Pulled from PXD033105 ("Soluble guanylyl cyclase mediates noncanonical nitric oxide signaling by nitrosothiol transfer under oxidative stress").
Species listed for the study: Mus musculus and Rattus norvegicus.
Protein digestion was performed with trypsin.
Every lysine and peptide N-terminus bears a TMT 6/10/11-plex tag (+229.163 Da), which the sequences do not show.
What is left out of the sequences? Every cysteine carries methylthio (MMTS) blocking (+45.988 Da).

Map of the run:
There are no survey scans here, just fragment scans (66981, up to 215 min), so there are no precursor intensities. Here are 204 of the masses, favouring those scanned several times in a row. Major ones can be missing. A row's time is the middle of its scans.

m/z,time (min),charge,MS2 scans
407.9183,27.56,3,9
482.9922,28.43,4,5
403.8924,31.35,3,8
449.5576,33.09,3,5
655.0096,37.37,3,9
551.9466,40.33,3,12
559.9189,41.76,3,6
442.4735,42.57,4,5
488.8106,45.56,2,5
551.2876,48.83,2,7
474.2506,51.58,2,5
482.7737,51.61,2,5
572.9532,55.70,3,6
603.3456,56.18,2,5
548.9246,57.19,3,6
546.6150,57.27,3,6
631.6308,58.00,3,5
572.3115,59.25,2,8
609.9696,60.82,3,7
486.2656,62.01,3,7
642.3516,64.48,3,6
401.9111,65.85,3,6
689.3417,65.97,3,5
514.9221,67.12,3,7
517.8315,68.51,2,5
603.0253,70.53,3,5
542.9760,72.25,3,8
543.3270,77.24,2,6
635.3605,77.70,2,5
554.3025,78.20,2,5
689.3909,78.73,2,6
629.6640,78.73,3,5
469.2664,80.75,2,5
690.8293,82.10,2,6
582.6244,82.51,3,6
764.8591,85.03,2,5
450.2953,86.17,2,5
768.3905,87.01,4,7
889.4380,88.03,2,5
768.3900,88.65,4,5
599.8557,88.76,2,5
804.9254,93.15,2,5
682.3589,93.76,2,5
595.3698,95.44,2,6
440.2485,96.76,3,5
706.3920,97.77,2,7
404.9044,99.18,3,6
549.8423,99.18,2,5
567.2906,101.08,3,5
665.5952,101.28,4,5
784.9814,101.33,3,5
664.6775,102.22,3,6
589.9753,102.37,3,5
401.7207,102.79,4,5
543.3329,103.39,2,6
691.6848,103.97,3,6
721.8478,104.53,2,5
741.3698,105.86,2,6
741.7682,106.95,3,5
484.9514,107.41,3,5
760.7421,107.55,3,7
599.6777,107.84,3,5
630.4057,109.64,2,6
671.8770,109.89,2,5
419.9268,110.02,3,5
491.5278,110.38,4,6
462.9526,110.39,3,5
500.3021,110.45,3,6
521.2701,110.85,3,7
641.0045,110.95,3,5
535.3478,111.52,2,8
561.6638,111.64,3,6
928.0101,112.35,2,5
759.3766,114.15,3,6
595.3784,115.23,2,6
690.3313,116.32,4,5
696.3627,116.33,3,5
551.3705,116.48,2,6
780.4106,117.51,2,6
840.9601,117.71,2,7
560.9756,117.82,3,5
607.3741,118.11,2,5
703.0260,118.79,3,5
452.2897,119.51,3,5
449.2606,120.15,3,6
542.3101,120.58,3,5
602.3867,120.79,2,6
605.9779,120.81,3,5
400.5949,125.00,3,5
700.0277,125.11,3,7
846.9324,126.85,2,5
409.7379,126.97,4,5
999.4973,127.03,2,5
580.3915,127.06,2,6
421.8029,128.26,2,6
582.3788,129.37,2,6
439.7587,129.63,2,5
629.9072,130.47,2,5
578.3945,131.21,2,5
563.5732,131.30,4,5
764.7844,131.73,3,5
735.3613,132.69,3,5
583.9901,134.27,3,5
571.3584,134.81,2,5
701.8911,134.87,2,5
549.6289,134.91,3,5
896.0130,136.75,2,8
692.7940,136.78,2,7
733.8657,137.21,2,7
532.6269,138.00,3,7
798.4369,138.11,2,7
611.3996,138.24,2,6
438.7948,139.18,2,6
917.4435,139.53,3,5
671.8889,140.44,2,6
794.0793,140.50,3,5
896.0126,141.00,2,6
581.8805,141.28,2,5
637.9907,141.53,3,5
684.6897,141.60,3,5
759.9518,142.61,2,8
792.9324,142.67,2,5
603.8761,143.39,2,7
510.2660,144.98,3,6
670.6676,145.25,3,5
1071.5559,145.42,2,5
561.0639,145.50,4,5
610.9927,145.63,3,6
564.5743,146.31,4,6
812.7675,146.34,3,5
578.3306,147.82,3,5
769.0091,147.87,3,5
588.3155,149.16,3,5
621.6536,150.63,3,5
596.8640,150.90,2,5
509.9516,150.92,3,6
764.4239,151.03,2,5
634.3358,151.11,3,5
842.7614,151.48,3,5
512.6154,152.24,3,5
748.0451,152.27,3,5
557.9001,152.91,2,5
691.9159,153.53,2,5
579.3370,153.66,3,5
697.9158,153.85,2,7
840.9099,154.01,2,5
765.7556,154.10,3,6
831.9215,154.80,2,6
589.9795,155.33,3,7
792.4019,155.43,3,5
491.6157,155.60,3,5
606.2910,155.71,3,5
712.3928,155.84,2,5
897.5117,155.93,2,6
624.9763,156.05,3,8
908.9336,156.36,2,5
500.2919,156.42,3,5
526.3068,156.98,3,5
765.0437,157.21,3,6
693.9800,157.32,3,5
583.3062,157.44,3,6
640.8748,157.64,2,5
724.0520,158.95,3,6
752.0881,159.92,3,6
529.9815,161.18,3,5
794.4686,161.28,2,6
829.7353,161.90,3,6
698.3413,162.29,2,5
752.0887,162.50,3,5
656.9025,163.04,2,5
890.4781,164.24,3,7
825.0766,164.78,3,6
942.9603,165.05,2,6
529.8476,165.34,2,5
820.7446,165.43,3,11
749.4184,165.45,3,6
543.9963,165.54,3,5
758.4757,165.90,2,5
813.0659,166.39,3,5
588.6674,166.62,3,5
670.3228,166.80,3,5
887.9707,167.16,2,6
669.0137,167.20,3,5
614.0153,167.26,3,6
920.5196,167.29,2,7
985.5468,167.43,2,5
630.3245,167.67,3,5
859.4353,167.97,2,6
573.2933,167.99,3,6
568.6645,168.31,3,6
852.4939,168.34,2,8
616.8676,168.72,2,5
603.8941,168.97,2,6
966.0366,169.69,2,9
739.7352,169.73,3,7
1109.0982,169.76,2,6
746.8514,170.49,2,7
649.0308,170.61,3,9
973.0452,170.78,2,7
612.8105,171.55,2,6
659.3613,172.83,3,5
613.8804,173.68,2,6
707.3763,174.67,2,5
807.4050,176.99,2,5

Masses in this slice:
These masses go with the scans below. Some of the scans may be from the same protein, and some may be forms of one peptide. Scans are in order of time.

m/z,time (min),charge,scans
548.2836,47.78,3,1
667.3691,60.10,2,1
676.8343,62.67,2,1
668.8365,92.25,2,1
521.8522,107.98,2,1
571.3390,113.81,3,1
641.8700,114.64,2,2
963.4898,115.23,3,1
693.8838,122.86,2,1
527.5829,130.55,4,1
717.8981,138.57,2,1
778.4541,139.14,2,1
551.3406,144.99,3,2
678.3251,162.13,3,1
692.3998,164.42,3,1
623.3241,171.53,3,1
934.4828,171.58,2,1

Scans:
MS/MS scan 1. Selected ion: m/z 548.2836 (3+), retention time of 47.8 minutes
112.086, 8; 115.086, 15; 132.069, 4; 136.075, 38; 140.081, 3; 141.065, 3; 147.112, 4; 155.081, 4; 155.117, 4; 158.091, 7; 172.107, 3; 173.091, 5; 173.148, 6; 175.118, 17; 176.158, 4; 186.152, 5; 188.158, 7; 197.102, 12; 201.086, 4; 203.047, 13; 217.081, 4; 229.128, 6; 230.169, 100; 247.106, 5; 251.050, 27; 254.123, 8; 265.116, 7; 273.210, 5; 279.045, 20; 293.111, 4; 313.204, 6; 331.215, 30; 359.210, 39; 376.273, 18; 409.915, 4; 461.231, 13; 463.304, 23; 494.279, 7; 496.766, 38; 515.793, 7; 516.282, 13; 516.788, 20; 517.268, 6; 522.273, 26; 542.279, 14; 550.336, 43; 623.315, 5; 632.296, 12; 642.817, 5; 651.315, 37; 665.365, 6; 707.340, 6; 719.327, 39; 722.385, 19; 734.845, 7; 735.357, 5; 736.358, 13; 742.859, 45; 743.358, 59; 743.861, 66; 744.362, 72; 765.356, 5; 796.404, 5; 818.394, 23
Top hit: EYEGGRGDSSK [99%]
From: FACT complex subunit SSRP1 (Ssrp1, Q04931, Rattus norvegicus)
Annotation:
112.086, 8 <Imm-R-NH3>; 115.086, 15 <unassigned>; 132.069, 4 <unassigned>; 136.075, 38 <Imm-Y>; 140.081, 3 <unassigned>; 141.065, 3 <unassigned>; 147.112, 4 <unassigned>; 155.081, 4 <unassigned>; 155.117, 4 <unassigned>; 158.091, 7 <unassigned>; 172.107, 3 <unassigned>; 173.091, 5 <unassigned>; 173.148, 6 <unassigned>; 175.118, 17 <unassigned>; 176.158, 4 <unassigned>; 186.152, 5 <unassigned>; 188.158, 7 <unassigned>; 197.102, 12 <unassigned>; 201.086, 4 <unassigned>; 203.047, 13 <unassigned>; 217.081, 4 <unassigned>; 229.128, 6 <unassigned>; 230.169, 100 <tag ion>; 247.106, 5 <unassigned>; 251.050, 27 <unassigned>; 254.123, 8 <unassigned>; 265.116, 7 <unassigned>; 273.210, 5 <unassigned>; 279.045, 20 <unassigned>; 293.111, 4 <unassigned>; 313.204, 6 <unassigned>; 331.215, 30 <a1>; 359.210, 39 <b1>; 376.273, 18 <y1>; 409.915, 4 <unassigned>; 461.231, 13 <b6²⁺>; 463.304, 23 <y2>; 494.279, 7 <a2>; 496.766, 38 <y8²⁺>; 515.793, 7 <unassigned>; 516.282, 13 <unassigned>; 516.788, 20 <unassigned>; 517.268, 6 <unassigned>; 522.273, 26 <b2>; 542.279, 14 <p-H2O³⁺>; 550.336, 43 <y3>; 623.315, 5 <a3>; 632.296, 12 <unassigned>; 642.817, 5 <y10²⁺>; 651.315, 37 <b3>; 665.365, 6 <y4>; 707.340, 6 <unassigned>; 719.327, 39 <unassigned>; 722.385, 19 <y5>; 734.845, 7 <unassigned>; 735.357, 5 <unassigned>; 736.358, 13 <unassigned>; 742.859, 45 <unassigned>; 743.358, 59 <unassigned>; 743.861, 66 <unassigned>; 744.362, 72 <unassigned>; 765.356, 5 <b5>; 796.404, 5 <unassigned>; 818.394, 23 <unassigned>

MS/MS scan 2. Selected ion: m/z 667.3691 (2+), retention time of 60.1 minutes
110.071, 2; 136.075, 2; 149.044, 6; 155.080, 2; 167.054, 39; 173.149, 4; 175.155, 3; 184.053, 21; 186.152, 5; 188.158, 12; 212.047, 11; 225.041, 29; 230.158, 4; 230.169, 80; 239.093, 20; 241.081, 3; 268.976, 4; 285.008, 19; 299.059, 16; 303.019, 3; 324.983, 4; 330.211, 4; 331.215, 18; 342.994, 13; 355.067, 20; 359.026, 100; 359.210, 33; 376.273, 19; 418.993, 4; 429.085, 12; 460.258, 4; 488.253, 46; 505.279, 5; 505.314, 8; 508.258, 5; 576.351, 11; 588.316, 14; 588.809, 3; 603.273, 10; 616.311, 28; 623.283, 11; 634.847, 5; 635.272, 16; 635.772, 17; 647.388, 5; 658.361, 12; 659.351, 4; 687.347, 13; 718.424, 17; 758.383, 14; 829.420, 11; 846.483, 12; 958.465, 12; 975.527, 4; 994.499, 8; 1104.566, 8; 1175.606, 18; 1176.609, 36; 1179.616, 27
Top hit: EEQAAAEK [99%]
From: Small ribosomal subunit protein uS2 (Rpsa, P38983, Rattus norvegicus)
Annotation:
110.071, 2 <unassigned>; 136.075, 2 <unassigned>; 149.044, 6 <unassigned>; 155.080, 2 <unassigned>; 167.054, 39 <unassigned>; 173.149, 4 <unassigned>; 175.155, 3 <unassigned>; 184.053, 21 <unassigned>; 186.152, 5 <unassigned>; 188.158, 12 <unassigned>; 212.047, 11 <unassigned>; 225.041, 29 <unassigned>; 230.158, 4 <unassigned>; 230.169, 80 <tag ion>; 239.093, 20 <unassigned>; 241.081, 3 <unassigned>; 268.976, 4 <unassigned>; 285.008, 19 <unassigned>; 299.059, 16 <unassigned>; 303.019, 3 <unassigned>; 324.983, 4 <unassigned>; 330.211, 4 <unassigned>; 331.215, 18 <a1>; 342.994, 13 <unassigned>; 355.067, 20 <unassigned>; 359.026, 100 <unassigned>; 359.210, 33 <b1>; 376.273, 19 <y1>; 418.993, 4 <unassigned>; 429.085, 12 <unassigned>; 460.258, 4 <a2>; 488.253, 46 <b2>; 505.279, 5 <unassigned>; 505.314, 8 <y2>; 508.258, 5 <unassigned>; 576.351, 11 <y3>; 588.316, 14 <a3>; 588.809, 3 <unassigned>; 603.273, 10 <unassigned>; 616.311, 28 <b3>; 623.283, 11 <unassigned>; 634.847, 5 <unassigned>; 635.272, 16 <unassigned>; 635.772, 17 <unassigned>; 647.388, 5 <y4>; 658.361, 12 <p-H2O²⁺>; 659.351, 4 <a4>; 687.347, 13 <b4>; 718.424, 17 <y5>; 758.383, 14 <b5>; 829.420, 11 <b6>; 846.483, 12 <y6>; 958.465, 12 <b7>; 975.527, 4 <y7>; 994.499, 8 <unassigned>; 1104.566, 8 <unassigned>; 1175.606, 18 <unassigned>; 1176.609, 36 <unassigned>; 1179.616, 27 <unassigned>

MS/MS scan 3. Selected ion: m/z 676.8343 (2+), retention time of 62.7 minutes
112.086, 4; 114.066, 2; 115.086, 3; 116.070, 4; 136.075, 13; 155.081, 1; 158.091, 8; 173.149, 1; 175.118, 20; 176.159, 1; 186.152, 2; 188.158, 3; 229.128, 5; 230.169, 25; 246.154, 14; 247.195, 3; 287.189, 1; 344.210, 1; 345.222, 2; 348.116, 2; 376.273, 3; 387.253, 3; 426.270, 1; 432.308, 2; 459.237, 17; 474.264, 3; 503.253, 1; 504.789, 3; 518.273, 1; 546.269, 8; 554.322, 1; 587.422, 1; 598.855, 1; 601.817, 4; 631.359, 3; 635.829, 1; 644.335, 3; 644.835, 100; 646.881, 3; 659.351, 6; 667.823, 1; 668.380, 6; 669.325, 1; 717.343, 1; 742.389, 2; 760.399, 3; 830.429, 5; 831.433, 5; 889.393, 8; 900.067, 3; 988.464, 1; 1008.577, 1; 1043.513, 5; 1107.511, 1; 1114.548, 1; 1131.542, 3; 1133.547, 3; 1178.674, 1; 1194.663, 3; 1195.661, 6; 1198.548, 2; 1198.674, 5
Top hit: GGDSITAM[+15.9949]EAR [99%]
From: Neuropilin-2 (Nrp2, O35276, Rattus norvegicus)
Annotation:
112.086, 4 <Imm-R-NH3>; 114.066, 2 <unassigned>; 115.086, 3 <unassigned>; 116.070, 4 <unassigned>; 136.075, 13 <unassigned>; 155.081, 1 <unassigned>; 158.091, 8 <y1-NH3>; 173.149, 1 <unassigned>; 175.118, 20 <y1>; 176.159, 1 <unassigned>; 186.152, 2 <unassigned>; 188.158, 3 <unassigned>; 229.128, 5 <y2-NH3>; 230.169, 25 <tag ion>; 246.154, 14 <y2>; 247.195, 3 <unassigned>; 287.189, 1 <b1>; 344.210, 1 <b2>; 345.222, 2 <unassigned>; 348.116, 2 <unassigned>; 376.273, 3 <unassigned>; 387.253, 3 <unassigned>; 426.270, 1 <unassigned>; 432.308, 2 <unassigned>; 459.237, 17 <b3>; 474.264, 3 <unassigned>; 503.253, 1 <unassigned>; 504.789, 3 <unassigned>; 518.273, 1 <a4>; 546.269, 8 <b4>; 554.322, 1 <unassigned>; 587.422, 1 <unassigned>; 598.855, 1 <unassigned>; 601.817, 4 <unassigned>; 631.359, 3 <a5>; 635.829, 1 <unassigned>; 644.335, 3 <unassigned>; 644.835, 100 <p-CH4SO²⁺>; 646.881, 3 <unassigned>; 659.351, 6 <b5>; 667.823, 1 <p-H2O²⁺>; 668.380, 6 <unassigned>; 669.325, 1 <unassigned>; 717.343, 1 <unassigned>; 742.389, 2 <b6-H2O>; 760.399, 3 <b6>; 830.429, 5 <y8-CH4SO>; 831.433, 5 <b7>; 889.393, 8 <unassigned>; 900.067, 3 <unassigned>; 988.464, 1 <unassigned>; 1008.577, 1 <unassigned>; 1043.513, 5 <b9-CH4SO>; 1107.511, 1 <b9>; 1114.548, 1 <b10-CH4SO>; 1131.542, 3 <unassigned>; 1133.547, 3 <unassigned>; 1178.674, 1 <unassigned>; 1194.663, 3 <unassigned>; 1195.661, 6 <unassigned>; 1198.548, 2 <unassigned>; 1198.674, 5 <unassigned>

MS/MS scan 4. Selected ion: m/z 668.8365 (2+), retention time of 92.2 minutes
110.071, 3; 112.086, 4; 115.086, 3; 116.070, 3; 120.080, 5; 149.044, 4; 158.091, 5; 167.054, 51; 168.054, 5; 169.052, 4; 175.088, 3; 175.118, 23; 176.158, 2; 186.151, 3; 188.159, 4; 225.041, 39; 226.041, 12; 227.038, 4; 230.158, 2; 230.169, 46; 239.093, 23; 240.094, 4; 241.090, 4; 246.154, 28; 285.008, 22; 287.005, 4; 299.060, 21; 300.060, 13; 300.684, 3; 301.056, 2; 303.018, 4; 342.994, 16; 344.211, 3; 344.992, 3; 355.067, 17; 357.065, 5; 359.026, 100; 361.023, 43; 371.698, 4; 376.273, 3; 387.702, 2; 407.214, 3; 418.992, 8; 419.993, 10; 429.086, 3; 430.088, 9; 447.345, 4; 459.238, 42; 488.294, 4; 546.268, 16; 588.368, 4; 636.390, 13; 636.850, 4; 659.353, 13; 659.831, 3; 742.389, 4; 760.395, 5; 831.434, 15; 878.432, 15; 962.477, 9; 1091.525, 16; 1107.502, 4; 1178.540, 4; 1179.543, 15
Compared with scan 3, the neutral mass is about 16.00 Da lighter. The peaks in common include that scan's b2, b3, b4, b5, b6, b7, y1 and y2. Shifted by that mass: that scan's b9 to 1091.525.
Top hit: GGDSITAMEAR [99%]
From: Neuropilin-2 (Nrp2, O35276, Rattus norvegicus)
Annotation:
110.071, 3 <unassigned>; 112.086, 4 <Imm-R-NH3>; 115.086, 3 <unassigned>; 116.070, 3 <unassigned>; 120.080, 5 <unassigned>; 149.044, 4 <unassigned>; 158.091, 5 <y1-NH3>; 167.054, 51 <unassigned>; 168.054, 5 <unassigned>; 169.052, 4 <unassigned>; 175.088, 3 <unassigned>; 175.118, 23 <y1>; 176.158, 2 <unassigned>; 186.151, 3 <unassigned>; 188.159, 4 <unassigned>; 225.041, 39 <unassigned>; 226.041, 12 <unassigned>; 227.038, 4 <unassigned>; 230.158, 2 <unassigned>; 230.169, 46 <tag ion>; 239.093, 23 <unassigned>; 240.094, 4 <unassigned>; 241.090, 4 <unassigned>; 246.154, 28 <y2>; 285.008, 22 <unassigned>; 287.005, 4 <unassigned>; 299.060, 21 <unassigned>; 300.060, 13 <unassigned>; 300.684, 3 <unassigned>; 301.056, 2 <unassigned>; 303.018, 4 <unassigned>; 342.994, 16 <unassigned>; 344.211, 3 <b2>; 344.992, 3 <unassigned>; 355.067, 17 <unassigned>; 357.065, 5 <unassigned>; 359.026, 100 <unassigned>; 361.023, 43 <unassigned>; 371.698, 4 <unassigned>; 376.273, 3 <unassigned>; 387.702, 2 <unassigned>; 407.214, 3 <unassigned>; 418.992, 8 <unassigned>; 419.993, 10 <unassigned>; 429.086, 3 <unassigned>; 430.088, 9 <unassigned>; 447.345, 4 <unassigned>; 459.238, 42 <b3>; 488.294, 4 <unassigned>; 546.268, 16 <b4>; 588.368, 4 <unassigned>; 636.390, 13 <unassigned>; 636.850, 4 <unassigned>; 659.353, 13 <b5>; 659.831, 3 <p-H2O²⁺>; 742.389, 4 <b6-H2O>; 760.395, 5 <b6>; 831.434, 15 <b7>; 878.432, 15 <y8>; 962.477, 9 <b8>; 1091.525, 16 <b9>; 1107.502, 4 <unassigned>; 1178.540, 4 <unassigned>; 1179.543, 15 <unassigned>

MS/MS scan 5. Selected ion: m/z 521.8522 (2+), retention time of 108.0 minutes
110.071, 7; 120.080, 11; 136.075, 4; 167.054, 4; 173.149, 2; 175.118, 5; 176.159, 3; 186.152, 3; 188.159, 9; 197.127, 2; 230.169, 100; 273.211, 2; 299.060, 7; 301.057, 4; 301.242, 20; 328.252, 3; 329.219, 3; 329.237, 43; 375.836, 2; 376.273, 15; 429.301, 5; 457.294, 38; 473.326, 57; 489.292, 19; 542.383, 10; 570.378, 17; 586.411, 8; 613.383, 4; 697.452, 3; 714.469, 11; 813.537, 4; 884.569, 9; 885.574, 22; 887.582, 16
Top hit: unknown

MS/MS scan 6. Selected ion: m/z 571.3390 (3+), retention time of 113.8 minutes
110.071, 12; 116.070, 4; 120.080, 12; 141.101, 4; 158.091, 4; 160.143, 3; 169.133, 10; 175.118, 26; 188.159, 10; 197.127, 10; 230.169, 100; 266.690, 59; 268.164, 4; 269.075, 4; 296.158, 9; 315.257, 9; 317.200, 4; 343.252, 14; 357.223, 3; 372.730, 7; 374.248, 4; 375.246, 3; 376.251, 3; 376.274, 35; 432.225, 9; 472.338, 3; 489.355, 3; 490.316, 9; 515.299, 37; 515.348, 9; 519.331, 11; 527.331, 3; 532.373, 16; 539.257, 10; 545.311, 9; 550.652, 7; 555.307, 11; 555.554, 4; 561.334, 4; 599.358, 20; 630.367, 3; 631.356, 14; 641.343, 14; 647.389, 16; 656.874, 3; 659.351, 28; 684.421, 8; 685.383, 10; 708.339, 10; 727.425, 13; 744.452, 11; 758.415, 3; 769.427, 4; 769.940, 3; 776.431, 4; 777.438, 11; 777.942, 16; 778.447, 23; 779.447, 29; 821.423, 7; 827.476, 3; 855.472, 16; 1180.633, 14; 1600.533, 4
Top hit: IGDGSPVLPDKR [99%]
From: ADP-ribosylation factor-like protein 6-interacting protein 6 (Arl6ip6, Q68FV2, Rattus norvegicus)
Annotation:
110.071, 12 <unassigned>; 116.070, 4 <unassigned>; 120.080, 12 <unassigned>; 141.101, 4 <unassigned>; 158.091, 4 <y1-NH3>; 160.143, 3 <unassigned>; 169.133, 10 <PV-CO internal>; 175.118, 26 <y1>; 188.159, 10 <unassigned>; 197.127, 10 <PV internal>; 230.169, 100 <tag ion>; 266.690, 59 <y2²⁺>; 268.164, 4 <unassigned>; 269.075, 4 <unassigned>; 296.158, 9 <unassigned>; 315.257, 9 <a1>; 317.200, 4 <unassigned>; 343.252, 14 <b1>; 357.223, 3 <unassigned>; 372.730, 7 <y4²⁺>; 374.248, 4 <unassigned>; 375.246, 3 <unassigned>; 376.251, 3 <unassigned>; 376.274, 35 <unassigned>; 432.225, 9 <unassigned>; 472.338, 3 <unassigned>; 489.355, 3 <unassigned>; 490.316, 9 <unassigned>; 515.299, 37 <b3>; 515.348, 9 <y2-NH3>; 519.331, 11 <unassigned>; 527.331, 3 <y7²⁺>; 532.373, 16 <y2>; 539.257, 10 <unassigned>; 545.311, 9 <unassigned>; 550.652, 7 <unassigned>; 555.307, 11 <unassigned>; 555.554, 4 <unassigned>; 561.334, 4 <unassigned>; 599.358, 20 <y9²⁺>; 630.367, 3 <unassigned>; 631.356, 14 <a5>; 641.343, 14 <b5-H2O>; 647.389, 16 <unassigned>; 656.874, 3 <y10²⁺>; 659.351, 28 <b5>; 684.421, 8 <unassigned>; 685.383, 10 <y11²⁺>; 708.339, 10 <unassigned>; 727.425, 13 <y4-NH3>; 744.452, 11 <y4>; 758.415, 3 <unassigned>; 769.427, 4 <unassigned>; 769.940, 3 <unassigned>; 776.431, 4 <unassigned>; 777.438, 11 <unassigned>; 777.942, 16 <unassigned>; 778.447, 23 <unassigned>; 779.447, 29 <unassigned>; 821.423, 7 <unassigned>; 827.476, 3 <a7>; 855.472, 16 <b7>; 1180.633, 14 <b10>; 1600.533, 4 <unassigned>

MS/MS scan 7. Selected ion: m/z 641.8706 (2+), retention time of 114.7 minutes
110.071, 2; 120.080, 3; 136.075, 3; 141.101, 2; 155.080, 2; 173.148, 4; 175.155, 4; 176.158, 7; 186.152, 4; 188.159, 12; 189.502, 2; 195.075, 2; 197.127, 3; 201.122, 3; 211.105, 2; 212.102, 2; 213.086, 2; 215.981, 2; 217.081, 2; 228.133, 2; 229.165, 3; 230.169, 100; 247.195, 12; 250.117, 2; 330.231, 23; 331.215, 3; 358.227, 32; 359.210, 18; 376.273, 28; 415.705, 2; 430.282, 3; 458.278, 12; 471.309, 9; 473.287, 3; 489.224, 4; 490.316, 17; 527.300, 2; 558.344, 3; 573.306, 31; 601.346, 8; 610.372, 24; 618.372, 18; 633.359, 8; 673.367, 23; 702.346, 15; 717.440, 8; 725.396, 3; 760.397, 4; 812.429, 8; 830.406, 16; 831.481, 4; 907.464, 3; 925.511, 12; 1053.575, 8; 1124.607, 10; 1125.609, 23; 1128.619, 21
Top hit: QLSDSFK [99%]
From: FACT complex subunit SSRP1 (Ssrp1, Q04931, Rattus norvegicus)
Annotation:
110.071, 2 <unassigned>; 120.080, 3 <Imm-F>; 136.075, 3 <unassigned>; 141.101, 2 <unassigned>; 155.080, 2 <unassigned>; 173.148, 4 <unassigned>; 175.155, 4 <unassigned>; 176.158, 7 <unassigned>; 186.152, 4 <unassigned>; 188.159, 12 <unassigned>; 189.502, 2 <unassigned>; 195.075, 2 <unassigned>; 197.127, 3 <unassigned>; 201.122, 3 <unassigned>; 211.105, 2 <unassigned>; 212.102, 2 <unassigned>; 213.086, 2 <unassigned>; 215.981, 2 <unassigned>; 217.081, 2 <unassigned>; 228.133, 2 <unassigned>; 229.165, 3 <unassigned>; 230.169, 100 <tag ion>; 247.195, 12 <unassigned>; 250.117, 2 <unassigned>; 330.231, 23 <a1>; 331.215, 3 <unassigned>; 358.227, 32 <b1>; 359.210, 18 <unassigned>; 376.273, 28 <y1>; 415.705, 2 <unassigned>; 430.282, 3 <unassigned>; 458.278, 12 <unassigned>; 471.309, 9 <b2>; 473.287, 3 <unassigned>; 489.224, 4 <unassigned>; 490.316, 17 <unassigned>; 527.300, 2 <unassigned>; 558.344, 3 <b3>; 573.306, 31 <unassigned>; 601.346, 8 <unassigned>; 610.372, 24 <y3>; 618.372, 18 <unassigned>; 633.359, 8 <p-NH3²⁺>; 673.367, 23 <b4>; 702.346, 15 <unassigned>; 717.440, 8 <unassigned>; 725.396, 3 <y4>; 760.397, 4 <b5>; 812.429, 8 <y5>; 830.406, 16 <unassigned>; 831.481, 4 <unassigned>; 907.464, 3 <b6>; 925.511, 12 <y6>; 1053.575, 8 <unassigned>; 1124.607, 10 <unassigned>; 1125.609, 23 <unassigned>; 1128.619, 21 <unassigned>

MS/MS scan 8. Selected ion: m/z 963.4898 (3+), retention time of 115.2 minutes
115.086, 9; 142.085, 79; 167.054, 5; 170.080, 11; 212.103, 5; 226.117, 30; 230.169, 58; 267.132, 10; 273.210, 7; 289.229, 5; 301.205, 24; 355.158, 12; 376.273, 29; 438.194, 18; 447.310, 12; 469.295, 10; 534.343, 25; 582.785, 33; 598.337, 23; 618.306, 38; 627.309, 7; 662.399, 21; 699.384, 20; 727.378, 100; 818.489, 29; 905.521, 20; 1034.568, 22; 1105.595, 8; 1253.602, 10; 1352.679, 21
Top hit: APAEEPQETAVASDGTAESGVQSAK [90%]
From: Ribosome production factor 1 (Rpf1, Q5RJS9, Rattus norvegicus)
Annotation:
115.086, 9 <unassigned>; 142.085, 79 <unassigned>; 167.054, 5 <unassigned>; 170.080, 11 <unassigned>; 212.103, 5 <unassigned>; 226.117, 30 <PQ internal>; 230.169, 58 <tag ion>; 267.132, 10 <unassigned>; 273.210, 7 <a1>; 289.229, 5 <unassigned>; 301.205, 24 <b1>; 355.158, 12 <EPQ internal>; 376.273, 29 <y1>; 438.194, 18 <unassigned>; 447.310, 12 <y2>; 469.295, 10 <b3>; 534.343, 25 <y3>; 582.785, 33 <unassigned>; 598.337, 23 <b4>; 618.306, 38 <unassigned>; 627.309, 7 <unassigned>; 662.399, 21 <y4>; 699.384, 20 <a5>; 727.378, 100 <b5>; 818.489, 29 <y6>; 905.521, 20 <y7>; 1034.568, 22 <y8>; 1105.595, 8 <y9>; 1253.602, 10 <b10>; 1352.679, 21 <b11>

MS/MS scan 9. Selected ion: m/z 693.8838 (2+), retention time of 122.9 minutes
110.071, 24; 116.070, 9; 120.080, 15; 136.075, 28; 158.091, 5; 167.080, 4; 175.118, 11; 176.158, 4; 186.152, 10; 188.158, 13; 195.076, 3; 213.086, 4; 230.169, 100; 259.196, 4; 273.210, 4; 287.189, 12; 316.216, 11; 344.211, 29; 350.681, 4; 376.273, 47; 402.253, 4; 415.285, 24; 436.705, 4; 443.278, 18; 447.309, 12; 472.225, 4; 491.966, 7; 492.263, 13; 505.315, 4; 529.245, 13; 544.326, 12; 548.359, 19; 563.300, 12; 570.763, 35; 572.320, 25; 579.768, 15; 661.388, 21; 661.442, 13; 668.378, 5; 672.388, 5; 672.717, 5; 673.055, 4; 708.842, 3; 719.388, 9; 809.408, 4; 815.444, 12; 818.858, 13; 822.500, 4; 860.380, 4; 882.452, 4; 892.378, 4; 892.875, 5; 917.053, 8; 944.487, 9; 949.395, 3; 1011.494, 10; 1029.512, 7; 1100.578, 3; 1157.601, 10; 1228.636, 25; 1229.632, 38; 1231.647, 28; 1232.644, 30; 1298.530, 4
Top hit: GGVEFYEK [99%]
From: Transmembrane protein 177 (Tmem177, Q4KM93, Rattus norvegicus)
Annotation:
110.071, 24 <unassigned>; 116.070, 9 <unassigned>; 120.080, 15 <Imm-F>; 136.075, 28 <Imm-Y>; 158.091, 5 <unassigned>; 167.080, 4 <unassigned>; 175.118, 11 <unassigned>; 176.158, 4 <unassigned>; 186.152, 10 <unassigned>; 188.158, 13 <unassigned>; 195.076, 3 <unassigned>; 213.086, 4 <unassigned>; 230.169, 100 <tag ion>; 259.196, 4 <a1>; 273.210, 4 <unassigned>; 287.189, 12 <b1>; 316.216, 11 <a2>; 344.211, 29 <b2>; 350.681, 4 <unassigned>; 376.273, 47 <y1>; 402.253, 4 <unassigned>; 415.285, 24 <a3>; 436.705, 4 <unassigned>; 443.278, 18 <b3>; 447.309, 12 <unassigned>; 472.225, 4 <unassigned>; 491.966, 7 <unassigned>; 492.263, 13 <unassigned>; 505.315, 4 <y2>; 529.245, 13 <unassigned>; 544.326, 12 <a4>; 548.359, 19 <unassigned>; 563.300, 12 <unassigned>; 570.763, 35 <unassigned>; 572.320, 25 <b4>; 579.768, 15 <unassigned>; 661.388, 21 <unassigned>; 661.442, 13 <unassigned>; 668.378, 5 <y3>; 672.388, 5 <unassigned>; 672.717, 5 <unassigned>; 673.055, 4 <unassigned>; 708.842, 3 <unassigned>; 719.388, 9 <b5>; 809.408, 4 <unassigned>; 815.444, 12 <y4>; 818.858, 13 <unassigned>; 822.500, 4 <unassigned>; 860.380, 4 <unassigned>; 882.452, 4 <b6>; 892.378, 4 <unassigned>; 892.875, 5 <unassigned>; 917.053, 8 <unassigned>; 944.487, 9 <y5>; 949.395, 3 <unassigned>; 1011.494, 10 <b7>; 1029.512, 7 <unassigned>; 1100.578, 3 <y7>; 1157.601, 10 <unassigned>; 1228.636, 25 <unassigned>; 1229.632, 38 <unassigned>; 1231.647, 28 <unassigned>; 1232.644, 30 <unassigned>; 1298.530, 4 <unassigned>

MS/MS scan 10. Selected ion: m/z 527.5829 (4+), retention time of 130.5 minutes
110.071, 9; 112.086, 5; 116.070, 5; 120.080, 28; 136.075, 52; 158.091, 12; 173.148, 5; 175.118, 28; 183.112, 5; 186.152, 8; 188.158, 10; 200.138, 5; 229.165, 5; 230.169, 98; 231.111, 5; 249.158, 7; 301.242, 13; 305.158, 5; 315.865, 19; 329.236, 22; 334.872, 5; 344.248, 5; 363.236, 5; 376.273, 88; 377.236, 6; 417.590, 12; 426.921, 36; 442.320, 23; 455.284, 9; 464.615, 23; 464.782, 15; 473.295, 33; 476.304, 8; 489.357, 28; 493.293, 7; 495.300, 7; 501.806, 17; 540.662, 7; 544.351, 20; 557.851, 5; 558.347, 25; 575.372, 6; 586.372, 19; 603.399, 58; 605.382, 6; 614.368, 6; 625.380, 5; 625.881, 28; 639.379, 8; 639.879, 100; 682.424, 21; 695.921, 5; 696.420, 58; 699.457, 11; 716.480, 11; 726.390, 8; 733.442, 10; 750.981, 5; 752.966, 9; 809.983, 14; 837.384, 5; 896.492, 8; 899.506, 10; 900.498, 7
Top hit: RKSDGIYIINLK [99%]
From: Small ribosomal subunit protein uS2 (Rpsa, P38983, Rattus norvegicus)
Annotation:
110.071, 9 <unassigned>; 112.086, 5 <Imm-R-NH3>; 116.070, 5 <unassigned>; 120.080, 28 <unassigned>; 136.075, 52 <Imm-Y>; 158.091, 12 <unassigned>; 173.148, 5 <unassigned>; 175.118, 28 <unassigned>; 183.112, 5 <unassigned>; 186.152, 8 <unassigned>; 188.158, 10 <unassigned>; 200.138, 5 <unassigned>; 229.165, 5 <unassigned>; 230.169, 98 <tag ion>; 231.111, 5 <unassigned>; 249.158, 7 <unassigned>; 301.242, 13 <unassigned>; 305.158, 5 <unassigned>; 315.865, 19 <b4³⁺>; 329.236, 22 <unassigned>; 334.872, 5 <b5³⁺>; 344.248, 5 <unassigned>; 363.236, 5 <unassigned>; 376.273, 88 <y1>; 377.236, 6 <unassigned>; 417.590, 12 <unassigned>; 426.921, 36 <b7³⁺>; 442.320, 23 <unassigned>; 455.284, 9 <unassigned>; 464.615, 23 <b8³⁺>; 464.782, 15 <b4-NH3²⁺>; 473.295, 33 <b4²⁺>; 476.304, 8 <unassigned>; 489.357, 28 <y2>; 493.293, 7 <b5-NH3²⁺>; 495.300, 7 <unassigned>; 501.806, 17 <b5²⁺>; 540.662, 7 <unassigned>; 544.351, 20 <unassigned>; 557.851, 5 <unassigned>; 558.347, 25 <b6²⁺>; 575.372, 6 <unassigned>; 586.372, 19 <y3-NH3>; 603.399, 58 <y3>; 605.382, 6 <unassigned>; 614.368, 6 <unassigned>; 625.380, 5 <unassigned>; 625.881, 28 <unassigned>; 639.379, 8 <y9²⁺>; 639.879, 100 <b7²⁺>; 682.424, 21 <unassigned>; 695.921, 5 <unassigned>; 696.420, 58 <b8²⁺>; 699.457, 11 <y4-NH3>; 716.480, 11 <y4>; 726.390, 8 <unassigned>; 733.442, 10 <unassigned>; 750.981, 5 <unassigned>; 752.966, 9 <b9²⁺>; 809.983, 14 <b10²⁺>; 837.384, 5 <unassigned>; 896.492, 8 <unassigned>; 899.506, 10 <unassigned>; 900.498, 7 <unassigned>

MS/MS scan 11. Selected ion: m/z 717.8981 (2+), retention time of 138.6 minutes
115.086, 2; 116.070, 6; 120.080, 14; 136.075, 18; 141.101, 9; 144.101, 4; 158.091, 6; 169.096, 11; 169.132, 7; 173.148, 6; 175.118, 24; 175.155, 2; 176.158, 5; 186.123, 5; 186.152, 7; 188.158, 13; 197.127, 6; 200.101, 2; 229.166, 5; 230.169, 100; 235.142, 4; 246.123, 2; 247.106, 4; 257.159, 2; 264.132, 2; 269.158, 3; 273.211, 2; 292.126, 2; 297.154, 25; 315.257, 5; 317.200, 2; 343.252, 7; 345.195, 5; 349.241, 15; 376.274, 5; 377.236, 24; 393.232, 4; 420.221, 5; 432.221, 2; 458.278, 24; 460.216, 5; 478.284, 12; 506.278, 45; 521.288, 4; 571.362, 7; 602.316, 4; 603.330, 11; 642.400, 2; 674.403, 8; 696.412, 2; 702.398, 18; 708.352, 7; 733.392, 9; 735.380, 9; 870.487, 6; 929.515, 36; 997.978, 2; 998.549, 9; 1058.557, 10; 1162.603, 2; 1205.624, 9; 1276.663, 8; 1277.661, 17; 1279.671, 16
Top hit: FEPVPAQYVR [99%]
From: Neuropilin-2 (Nrp2, O35276, Rattus norvegicus)
Annotation:
115.086, 2 <unassigned>; 116.070, 6 <unassigned>; 120.080, 14 <Imm-F>; 136.075, 18 <Imm-Y>; 141.101, 9 <PA-CO internal>; 144.101, 4 <unassigned>; 158.091, 6 <y1-NH3>; 169.096, 11 <PA internal>; 169.132, 7 <PV-CO internal>; 173.148, 6 <unassigned>; 175.118, 24 <y1>; 175.155, 2 <unassigned>; 176.158, 5 <unassigned>; 186.123, 5 <unassigned>; 186.152, 7 <unassigned>; 188.158, 13 <unassigned>; 197.127, 6 <PV internal>; 200.101, 2 <AQ internal>; 229.166, 5 <unassigned>; 230.169, 100 <tag ion>; 235.142, 4 <unassigned>; 246.123, 2 <unassigned>; 247.106, 4 <unassigned>; 257.159, 2 <y2-NH3>; 264.132, 2 <QY-CO internal>; 269.158, 3 <unassigned>; 273.211, 2 <unassigned>; 292.126, 2 <QY internal>; 297.154, 25 <PAQ internal>; 315.257, 5 <unassigned>; 317.200, 2 <unassigned>; 343.252, 7 <unassigned>; 345.195, 5 <unassigned>; 349.241, 15 <a1>; 376.274, 5 <unassigned>; 377.236, 24 <b1>; 393.232, 4 <unassigned>; 420.221, 5 <y3-NH3>; 432.221, 2 <unassigned>; 458.278, 24 <unassigned>; 460.216, 5 <PAQY internal>; 478.284, 12 <a2>; 506.278, 45 <b2>; 521.288, 4 <unassigned>; 571.362, 7 <unassigned>; 602.316, 4 <unassigned>; 603.330, 11 <b3>; 642.400, 2 <unassigned>; 674.403, 8 <a4>; 696.412, 2 <unassigned>; 702.398, 18 <b4>; 708.352, 7 <unassigned>; 733.392, 9 <y6>; 735.380, 9 <unassigned>; 870.487, 6 <b6>; 929.515, 36 <y8>; 997.978, 2 <unassigned>; 998.549, 9 <b7>; 1058.557, 10 <y9>; 1162.603, 2 <unassigned>; 1205.624, 9 <unassigned>; 1276.663, 8 <unassigned>; 1277.661, 17 <unassigned>; 1279.671, 16 <unassigned>

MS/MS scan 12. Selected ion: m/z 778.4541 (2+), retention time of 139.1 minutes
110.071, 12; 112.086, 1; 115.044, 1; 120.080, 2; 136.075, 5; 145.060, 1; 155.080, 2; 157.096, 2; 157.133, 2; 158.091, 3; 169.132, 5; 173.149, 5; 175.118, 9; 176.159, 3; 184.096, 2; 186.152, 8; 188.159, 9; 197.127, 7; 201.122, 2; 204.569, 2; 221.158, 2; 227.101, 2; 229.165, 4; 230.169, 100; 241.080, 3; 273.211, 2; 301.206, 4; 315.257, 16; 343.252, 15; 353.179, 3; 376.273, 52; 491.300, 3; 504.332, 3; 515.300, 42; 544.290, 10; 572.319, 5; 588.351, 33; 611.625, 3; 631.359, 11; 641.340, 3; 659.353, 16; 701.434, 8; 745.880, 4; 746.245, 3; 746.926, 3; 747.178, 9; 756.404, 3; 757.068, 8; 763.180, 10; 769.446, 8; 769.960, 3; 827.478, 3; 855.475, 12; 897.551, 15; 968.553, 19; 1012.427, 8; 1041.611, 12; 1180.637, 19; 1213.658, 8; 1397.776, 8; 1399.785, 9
Relative to scan 6, the neutral mass is about 156.10 Da lighter. Shared peaks include scan 6's b1, b3, b5, b7 and b10. Moved by the same mass: that scan's y2 to 376.273 (y1 here), y4 to 588.351 (y3 here).
Top hit: IGDGSPVLPDK [99%]
From: ADP-ribosylation factor-like protein 6-interacting protein 6 (Arl6ip6, Q68FV2, Rattus norvegicus)
Annotation:
110.071, 12 <unassigned>; 112.086, 1 <unassigned>; 115.044, 1 <unassigned>; 120.080, 2 <unassigned>; 136.075, 5 <unassigned>; 145.060, 1 <GS internal>; 155.080, 2 <unassigned>; 157.096, 2 <unassigned>; 157.133, 2 <unassigned>; 158.091, 3 <unassigned>; 169.132, 5 <PV-CO internal>; 173.149, 5 <unassigned>; 175.118, 9 <unassigned>; 176.159, 3 <unassigned>; 184.096, 2 <unassigned>; 186.152, 8 <unassigned>; 188.159, 9 <unassigned>; 197.127, 7 <PV internal>; 201.122, 2 <unassigned>; 204.569, 2 <unassigned>; 221.158, 2 <unassigned>; 227.101, 2 <unassigned>; 229.165, 4 <unassigned>; 230.169, 100 <tag ion>; 241.080, 3 <unassigned>; 273.211, 2 <unassigned>; 301.206, 4 <unassigned>; 315.257, 16 <a1>; 343.252, 15 <b1>; 353.179, 3 <unassigned>; 376.273, 52 <y1>; 491.300, 3 <y2>; 504.332, 3 <unassigned>; 515.300, 42 <b3>; 544.290, 10 <unassigned>; 572.319, 5 <b4>; 588.351, 33 <y3>; 611.625, 3 <unassigned>; 631.359, 11 <a5>; 641.340, 3 <b5-H2O>; 659.353, 16 <b5>; 701.434, 8 <y4>; 745.880, 4 <unassigned>; 746.245, 3 <unassigned>; 746.926, 3 <unassigned>; 747.178, 9 <unassigned>; 756.404, 3 <b6>; 757.068, 8 <unassigned>; 763.180, 10 <unassigned>; 769.446, 8 <p-H2O²⁺>; 769.960, 3 <unassigned>; 827.478, 3 <a7>; 855.475, 12 <b7>; 897.551, 15 <y6>; 968.553, 19 <b8>; 1012.427, 8 <unassigned>; 1041.611, 12 <y8>; 1180.637, 19 <b10>; 1213.658, 8 <y10>; 1397.776, 8 <unassigned>; 1399.785, 9 <unassigned>

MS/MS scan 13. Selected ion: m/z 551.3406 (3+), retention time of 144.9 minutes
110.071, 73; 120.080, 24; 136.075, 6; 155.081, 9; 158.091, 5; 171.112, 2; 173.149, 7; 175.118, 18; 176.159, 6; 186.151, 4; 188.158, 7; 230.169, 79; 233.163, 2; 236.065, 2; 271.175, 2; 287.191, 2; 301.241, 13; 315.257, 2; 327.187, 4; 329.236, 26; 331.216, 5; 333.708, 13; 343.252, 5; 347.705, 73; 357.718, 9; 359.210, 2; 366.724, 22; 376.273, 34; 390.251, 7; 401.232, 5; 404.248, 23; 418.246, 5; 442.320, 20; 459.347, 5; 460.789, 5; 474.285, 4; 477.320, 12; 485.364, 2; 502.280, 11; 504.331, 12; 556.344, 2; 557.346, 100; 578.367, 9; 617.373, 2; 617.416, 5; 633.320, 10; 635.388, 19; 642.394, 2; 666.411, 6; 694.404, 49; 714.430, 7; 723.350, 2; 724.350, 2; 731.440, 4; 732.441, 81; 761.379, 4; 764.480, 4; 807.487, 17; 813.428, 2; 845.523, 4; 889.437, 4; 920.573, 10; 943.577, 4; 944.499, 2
Top hit: VLDHLIPGTTK [99%]
From: Mitochondrial inner membrane protein Mpv17 (Mpv17, Q5BK62, Rattus norvegicus)
Annotation:
110.071, 73 <Imm-H>; 120.080, 24 <unassigned>; 136.075, 6 <unassigned>; 155.081, 9 <PG internal>; 158.091, 5 <unassigned>; 171.112, 2 <unassigned>; 173.149, 7 <unassigned>; 175.118, 18 <unassigned>; 176.159, 6 <unassigned>; 186.151, 4 <unassigned>; 188.158, 7 <unassigned>; 230.169, 79 <tag ion>; 233.163, 2 <unassigned>; 236.065, 2 <unassigned>; 271.175, 2 <unassigned>; 287.191, 2 <unassigned>; 301.241, 13 <a1>; 315.257, 2 <unassigned>; 327.187, 4 <unassigned>; 329.236, 26 <b1>; 331.216, 5 <unassigned>; 333.708, 13 <unassigned>; 343.252, 5 <unassigned>; 347.705, 73 <b4²⁺>; 357.718, 9 <y5-H2O²⁺>; 359.210, 2 <unassigned>; 366.724, 22 <y5²⁺>; 376.273, 34 <y1>; 390.251, 7 <unassigned>; 401.232, 5 <unassigned>; 404.248, 23 <b5²⁺>; 418.246, 5 <unassigned>; 442.320, 20 <b2>; 459.347, 5 <unassigned>; 460.789, 5 <b6²⁺>; 474.285, 4 <unassigned>; 477.320, 12 <y2>; 485.364, 2 <unassigned>; 502.280, 11 <unassigned>; 504.331, 12 <unassigned>; 556.344, 2 <unassigned>; 557.346, 100 <b3>; 578.367, 9 <y3>; 617.373, 2 <y4-H2O>; 617.416, 5 <unassigned>; 633.320, 10 <unassigned>; 635.388, 19 <y4>; 642.394, 2 <unassigned>; 666.411, 6 <a4>; 694.404, 49 <b4>; 714.430, 7 <y5-H2O>; 723.350, 2 <unassigned>; 724.350, 2 <unassigned>; 731.440, 4 <unassigned>; 732.441, 81 <y5>; 761.379, 4 <unassigned>; 764.480, 4 <unassigned>; 807.487, 17 <b5>; 813.428, 2 <unassigned>; 845.523, 4 <y6>; 889.437, 4 <unassigned>; 920.573, 10 <b6>; 943.577, 4 <unassigned>; 944.499, 2 <unassigned>

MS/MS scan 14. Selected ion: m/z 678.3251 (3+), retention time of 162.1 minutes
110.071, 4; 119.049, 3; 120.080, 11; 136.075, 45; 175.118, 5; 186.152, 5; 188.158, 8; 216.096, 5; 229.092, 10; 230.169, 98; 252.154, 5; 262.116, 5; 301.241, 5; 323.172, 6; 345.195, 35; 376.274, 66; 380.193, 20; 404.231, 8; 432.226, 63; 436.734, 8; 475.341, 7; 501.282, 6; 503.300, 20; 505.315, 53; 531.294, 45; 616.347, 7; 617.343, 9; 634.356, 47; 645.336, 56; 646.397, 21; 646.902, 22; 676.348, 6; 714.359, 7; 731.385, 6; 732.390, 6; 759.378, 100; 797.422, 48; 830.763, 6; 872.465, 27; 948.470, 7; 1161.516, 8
Top hit: DSVNNLCSQYEEK [99%]
From: Interferon-induced GTP-binding protein Mx3 (Mx3, P18590, Rattus norvegicus)
Annotation:
110.071, 4 <unassigned>; 119.049, 3 <unassigned>; 120.080, 11 <unassigned>; 136.075, 45 <Imm-Y>; 175.118, 5 <unassigned>; 186.152, 5 <unassigned>; 188.158, 8 <unassigned>; 216.096, 5 <SQ internal>; 229.092, 10 <NN internal>; 230.169, 98 <tag ion>; 252.154, 5 <unassigned>; 262.116, 5 <unassigned>; 301.241, 5 <unassigned>; 323.172, 6 <unassigned>; 345.195, 35 <b1>; 376.274, 66 <y1>; 380.193, 20 <unassigned>; 404.231, 8 <a2>; 432.226, 63 <b2>; 436.734, 8 <unassigned>; 475.341, 7 <unassigned>; 501.282, 6 <unassigned>; 503.300, 20 <a3>; 505.315, 53 <y2>; 531.294, 45 <b3>; 616.347, 7 <y3-H2O>; 617.343, 9 <a4>; 634.356, 47 <y3>; 645.336, 56 <b4>; 646.397, 21 <unassigned>; 646.902, 22 <unassigned>; 676.348, 6 <unassigned>; 714.359, 7 <unassigned>; 731.385, 6 <a5>; 732.390, 6 <unassigned>; 759.378, 100 <b5>; 797.422, 48 <y4>; 830.763, 6 <unassigned>; 872.465, 27 <b6>; 948.470, 7 <unassigned>; 1161.516, 8 <unassigned>

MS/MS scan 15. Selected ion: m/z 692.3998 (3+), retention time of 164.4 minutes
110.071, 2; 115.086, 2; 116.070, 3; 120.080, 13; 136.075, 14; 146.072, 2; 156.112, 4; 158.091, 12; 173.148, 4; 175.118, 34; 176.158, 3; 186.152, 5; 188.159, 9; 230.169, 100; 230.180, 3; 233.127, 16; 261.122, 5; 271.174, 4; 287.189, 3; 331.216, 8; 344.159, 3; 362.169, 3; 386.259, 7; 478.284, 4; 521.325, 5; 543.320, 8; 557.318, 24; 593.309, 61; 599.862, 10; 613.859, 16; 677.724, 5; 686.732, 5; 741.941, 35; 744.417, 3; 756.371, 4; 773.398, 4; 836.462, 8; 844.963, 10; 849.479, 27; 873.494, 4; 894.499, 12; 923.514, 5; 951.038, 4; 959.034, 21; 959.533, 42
Top hit: TFDYKIPYTTVLR [99%]
From: FACT complex subunit SSRP1 (Ssrp1, Q04931, Rattus norvegicus)
Annotation:
110.071, 2 <unassigned>; 115.086, 2 <unassigned>; 116.070, 3 <unassigned>; 120.080, 13 <Imm-F>; 136.075, 14 <Imm-Y>; 146.072, 2 <unassigned>; 156.112, 4 <unassigned>; 158.091, 12 <y1-NH3>; 173.148, 4 <unassigned>; 175.118, 34 <y1>; 176.158, 3 <unassigned>; 186.152, 5 <unassigned>; 188.159, 9 <unassigned>; 230.169, 100 <tag ion>; 230.180, 3 <unassigned>; 233.127, 16 <PY-CO internal>; 261.122, 5 <PY internal>; 271.174, 4 <y2-NH3>; 287.189, 3 <unassigned>; 331.216, 8 <b1>; 344.159, 3 <PYT-H2O internal>; 362.169, 3 <PYT internal>; 386.259, 7 <unassigned>; 478.284, 4 <b2>; 521.325, 5 <YK internal>; 543.320, 8 <unassigned>; 557.318, 24 <b5²⁺>; 593.309, 61 <b3>; 599.862, 10 <unassigned>; 613.859, 16 <b6²⁺>; 677.724, 5 <unassigned>; 686.732, 5 <unassigned>; 741.941, 35 <y10²⁺>; 744.417, 3 <unassigned>; 756.371, 4 <b4>; 773.398, 4 <unassigned>; 836.462, 8 <unassigned>; 844.963, 10 <b10²⁺>; 849.479, 27 <y7>; 873.494, 4 <unassigned>; 894.499, 12 <b11²⁺>; 923.514, 5 <unassigned>; 951.038, 4 <b12²⁺>; 959.034, 21 <unassigned>; 959.533, 42 <unassigned>

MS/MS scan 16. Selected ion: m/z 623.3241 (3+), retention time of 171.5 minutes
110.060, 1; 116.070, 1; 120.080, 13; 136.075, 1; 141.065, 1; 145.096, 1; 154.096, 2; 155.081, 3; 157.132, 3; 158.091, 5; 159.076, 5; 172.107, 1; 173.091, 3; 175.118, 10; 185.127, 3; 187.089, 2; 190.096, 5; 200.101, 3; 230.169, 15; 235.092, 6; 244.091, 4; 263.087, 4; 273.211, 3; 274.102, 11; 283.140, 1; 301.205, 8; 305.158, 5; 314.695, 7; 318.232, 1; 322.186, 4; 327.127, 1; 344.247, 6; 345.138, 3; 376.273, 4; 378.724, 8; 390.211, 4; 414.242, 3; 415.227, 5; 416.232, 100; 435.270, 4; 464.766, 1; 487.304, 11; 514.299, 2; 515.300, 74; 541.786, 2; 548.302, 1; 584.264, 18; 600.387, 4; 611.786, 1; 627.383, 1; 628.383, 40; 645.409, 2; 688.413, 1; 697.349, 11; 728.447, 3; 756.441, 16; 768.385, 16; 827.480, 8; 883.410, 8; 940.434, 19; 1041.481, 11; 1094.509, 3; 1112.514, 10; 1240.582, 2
Top hit: ADVIQATGDAICIFR [99%]
From: FACT complex subunit SSRP1 (Ssrp1, Q04931, Rattus norvegicus)
Annotation:
110.060, 1 <unassigned>; 116.070, 1 <unassigned>; 120.080, 13 <Imm-F>; 136.075, 1 <unassigned>; 141.065, 1 <TG-H2O internal>; 145.096, 1 <AT-CO internal>; 154.096, 2 <unassigned>; 155.081, 3 <AT-H2O internal>; 157.132, 3 <AI-CO internal>; 158.091, 5 <y1-NH3>; 159.076, 5 <TG internal>; 172.107, 1 <QA-CO internal>; 173.091, 3 <AT internal>; 175.118, 10 <y1>; 185.127, 3 <AI internal>; 187.089, 2 <unassigned>; 190.096, 5 <unassigned>; 200.101, 3 <QA internal>; 230.169, 15 <tag ion>; 235.092, 6 <IC-CO internal>; 244.091, 4 <GDA internal>; 263.087, 4 <IC internal>; 273.211, 3 <a1>; 274.102, 11 <TGD internal>; 283.140, 1 <unassigned>; 301.205, 8 <b1>; 305.158, 5 <y2-NH3>; 314.695, 7 <unassigned>; 318.232, 1 <unassigned>; 322.186, 4 <y2>; 327.127, 1 <unassigned>; 344.247, 6 <unassigned>; 345.138, 3 <ATGD internal>; 376.273, 4 <unassigned>; 378.724, 8 <unassigned>; 390.211, 4 <unassigned>; 414.242, 3 <unassigned>; 415.227, 5 <unassigned>; 416.232, 100 <b2>; 435.270, 4 <y3>; 464.766, 1 <unassigned>; 487.304, 11 <a3>; 514.299, 2 <unassigned>; 515.300, 74 <b3>; 541.786, 2 <unassigned>; 548.302, 1 <unassigned>; 584.264, 18 <y4>; 600.387, 4 <a4>; 611.786, 1 <y11-H2O²⁺>; 627.383, 1 <unassigned>; 628.383, 40 <b4>; 645.409, 2 <unassigned>; 688.413, 1 <unassigned>; 697.349, 11 <y5>; 728.447, 3 <a5>; 756.441, 16 <b5>; 768.385, 16 <y6>; 827.480, 8 <b6>; 883.410, 8 <y7>; 940.434, 19 <y8>; 1041.481, 11 <y9>; 1094.509, 3 <y10-H2O>; 1112.514, 10 <y10>; 1240.582, 2 <y11>

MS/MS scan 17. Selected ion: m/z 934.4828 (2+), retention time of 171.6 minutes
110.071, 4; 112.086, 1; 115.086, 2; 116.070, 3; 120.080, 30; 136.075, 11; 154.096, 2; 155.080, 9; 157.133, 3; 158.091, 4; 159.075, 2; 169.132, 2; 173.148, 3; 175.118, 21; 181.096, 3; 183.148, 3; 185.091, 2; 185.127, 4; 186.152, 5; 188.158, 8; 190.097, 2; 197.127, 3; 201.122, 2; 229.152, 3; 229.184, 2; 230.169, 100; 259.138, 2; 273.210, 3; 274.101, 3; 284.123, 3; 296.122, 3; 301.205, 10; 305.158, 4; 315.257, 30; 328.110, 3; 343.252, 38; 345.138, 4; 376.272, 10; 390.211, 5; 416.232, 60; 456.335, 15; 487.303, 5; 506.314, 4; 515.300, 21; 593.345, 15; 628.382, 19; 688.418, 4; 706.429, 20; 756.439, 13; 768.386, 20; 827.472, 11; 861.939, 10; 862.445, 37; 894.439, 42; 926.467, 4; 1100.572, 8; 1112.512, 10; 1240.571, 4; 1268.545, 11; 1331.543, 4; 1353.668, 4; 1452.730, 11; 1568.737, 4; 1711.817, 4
Same neutral mass as scan 16, in a different charge state and at about the same time. The peaks in common include that scan's b3, b4, b5, b6, y1, y6, y10 and y11.
Top hit: ADVIQATGDAICIFR [99%]
From: FACT complex subunit SSRP1 (Ssrp1, Q04931, Rattus norvegicus)
Annotation:
110.071, 4 <unassigned>; 112.086, 1 <Imm-R-NH3>; 115.086, 2 <unassigned>; 116.070, 3 <unassigned>; 120.080, 30 <Imm-F>; 136.075, 11 <unassigned>; 154.096, 2 <unassigned>; 155.080, 9 <unassigned>; 157.133, 3 <unassigned>; 158.091, 4 <y1-NH3>; 159.075, 2 <unassigned>; 169.132, 2 <unassigned>; 173.148, 3 <unassigned>; 175.118, 21 <y1>; 181.096, 3 <unassigned>; 183.148, 3 <unassigned>; 185.091, 2 <unassigned>; 185.127, 4 <unassigned>; 186.152, 5 <unassigned>; 188.158, 8 <unassigned>; 190.097, 2 <unassigned>; 197.127, 3 <unassigned>; 201.122, 2 <unassigned>; 229.152, 3 <unassigned>; 229.184, 2 <unassigned>; 230.169, 100 <tag ion>; 259.138, 2 <unassigned>; 273.210, 3 <a1>; 274.101, 3 <TGD internal>; 284.123, 3 <unassigned>; 296.122, 3 <unassigned>; 301.205, 10 <b1>; 305.158, 4 <y2-NH3>; 315.257, 30 <unassigned>; 328.110, 3 <unassigned>; 343.252, 38 <unassigned>; 345.138, 4 <ATGD internal>; 376.272, 10 <unassigned>; 390.211, 5 <unassigned>; 416.232, 60 <b2>; 456.335, 15 <unassigned>; 487.303, 5 <a3>; 506.314, 4 <unassigned>; 515.300, 21 <b3>; 593.345, 15 <unassigned>; 628.382, 19 <b4>; 688.418, 4 <unassigned>; 706.429, 20 <unassigned>; 756.439, 13 <b5>; 768.386, 20 <y6>; 827.472, 11 <b6>; 861.939, 10 <unassigned>; 862.445, 37 <unassigned>; 894.439, 42 <unassigned>; 926.467, 4 <unassigned>; 1100.572, 8 <b9>; 1112.512, 10 <y10>; 1240.571, 4 <y11>; 1268.545, 11 <unassigned>; 1331.543, 4 <unassigned>; 1353.668, 4 <y12>; 1452.730, 11 <y13>; 1568.737, 4 <unassigned>; 1711.817, 4 <unassigned>

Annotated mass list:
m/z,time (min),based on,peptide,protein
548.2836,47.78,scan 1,EYEGGRGDSSK,Ssrp1
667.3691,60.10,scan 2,EEQAAAEK,Rpsa
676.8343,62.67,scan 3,GGDSITAM[+15.9949]EAR,Nrp2
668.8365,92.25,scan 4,GGDSITAMEAR,Nrp2
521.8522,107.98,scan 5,unknown,-
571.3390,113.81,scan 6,IGDGSPVLPDKR,Arl6ip6
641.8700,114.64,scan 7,QLSDSFK,Ssrp1
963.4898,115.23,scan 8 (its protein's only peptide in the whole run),APAEEPQETAVASDGTAESGVQSAK,Rpf1 (rests on one peptide)
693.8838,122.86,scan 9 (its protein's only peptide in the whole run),GGVEFYEK,Tmem177 (rests on one peptide)
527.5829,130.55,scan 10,RKSDGIYIINLK,Rpsa
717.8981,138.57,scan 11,FEPVPAQYVR,Nrp2
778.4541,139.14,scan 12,IGDGSPVLPDK,Arl6ip6
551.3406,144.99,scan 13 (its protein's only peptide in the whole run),VLDHLIPGTTK,Mpv17 (rests on one peptide)
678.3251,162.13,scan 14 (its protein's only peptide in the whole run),DSVNNLCSQYEEK,Mx3 (rests on one peptide)
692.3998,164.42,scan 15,TFDYKIPYTTVLR,Ssrp1
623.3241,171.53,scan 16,ADVIQATGDAICIFR,Ssrp1
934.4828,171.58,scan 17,ADVIQATGDAICIFR,Ssrp1

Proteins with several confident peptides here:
- Scans 1, 7, 15, 16 and 17: 4 peptides of FACT complex subunit SSRP1 (Ssrp1, Q04931, Rattus norvegicus). These scans cover residues 189-203, 229-241, 613-623 and 655-661 of its 709 residues.
- Scans 2 and 10: 2 peptides of Small ribosomal subunit protein uS2 (Rpsa, P38983, Rattus norvegicus). These scans cover residues 41-52 and 213-220 of its 295 residues.
- Scans 3, 4 and 11: 2 peptides of Neuropilin-2 (Nrp2, O35276, Rattus norvegicus). These scans cover residues 508-518 and 563-572 of its 925 residues.
- Scans 6 and 12: 2 peptides of ADP-ribosylation factor-like protein 6-interacting protein 6 (Arl6ip6, Q68FV2, Rattus norvegicus). These scans cover residues 73-84 of its 223 residues.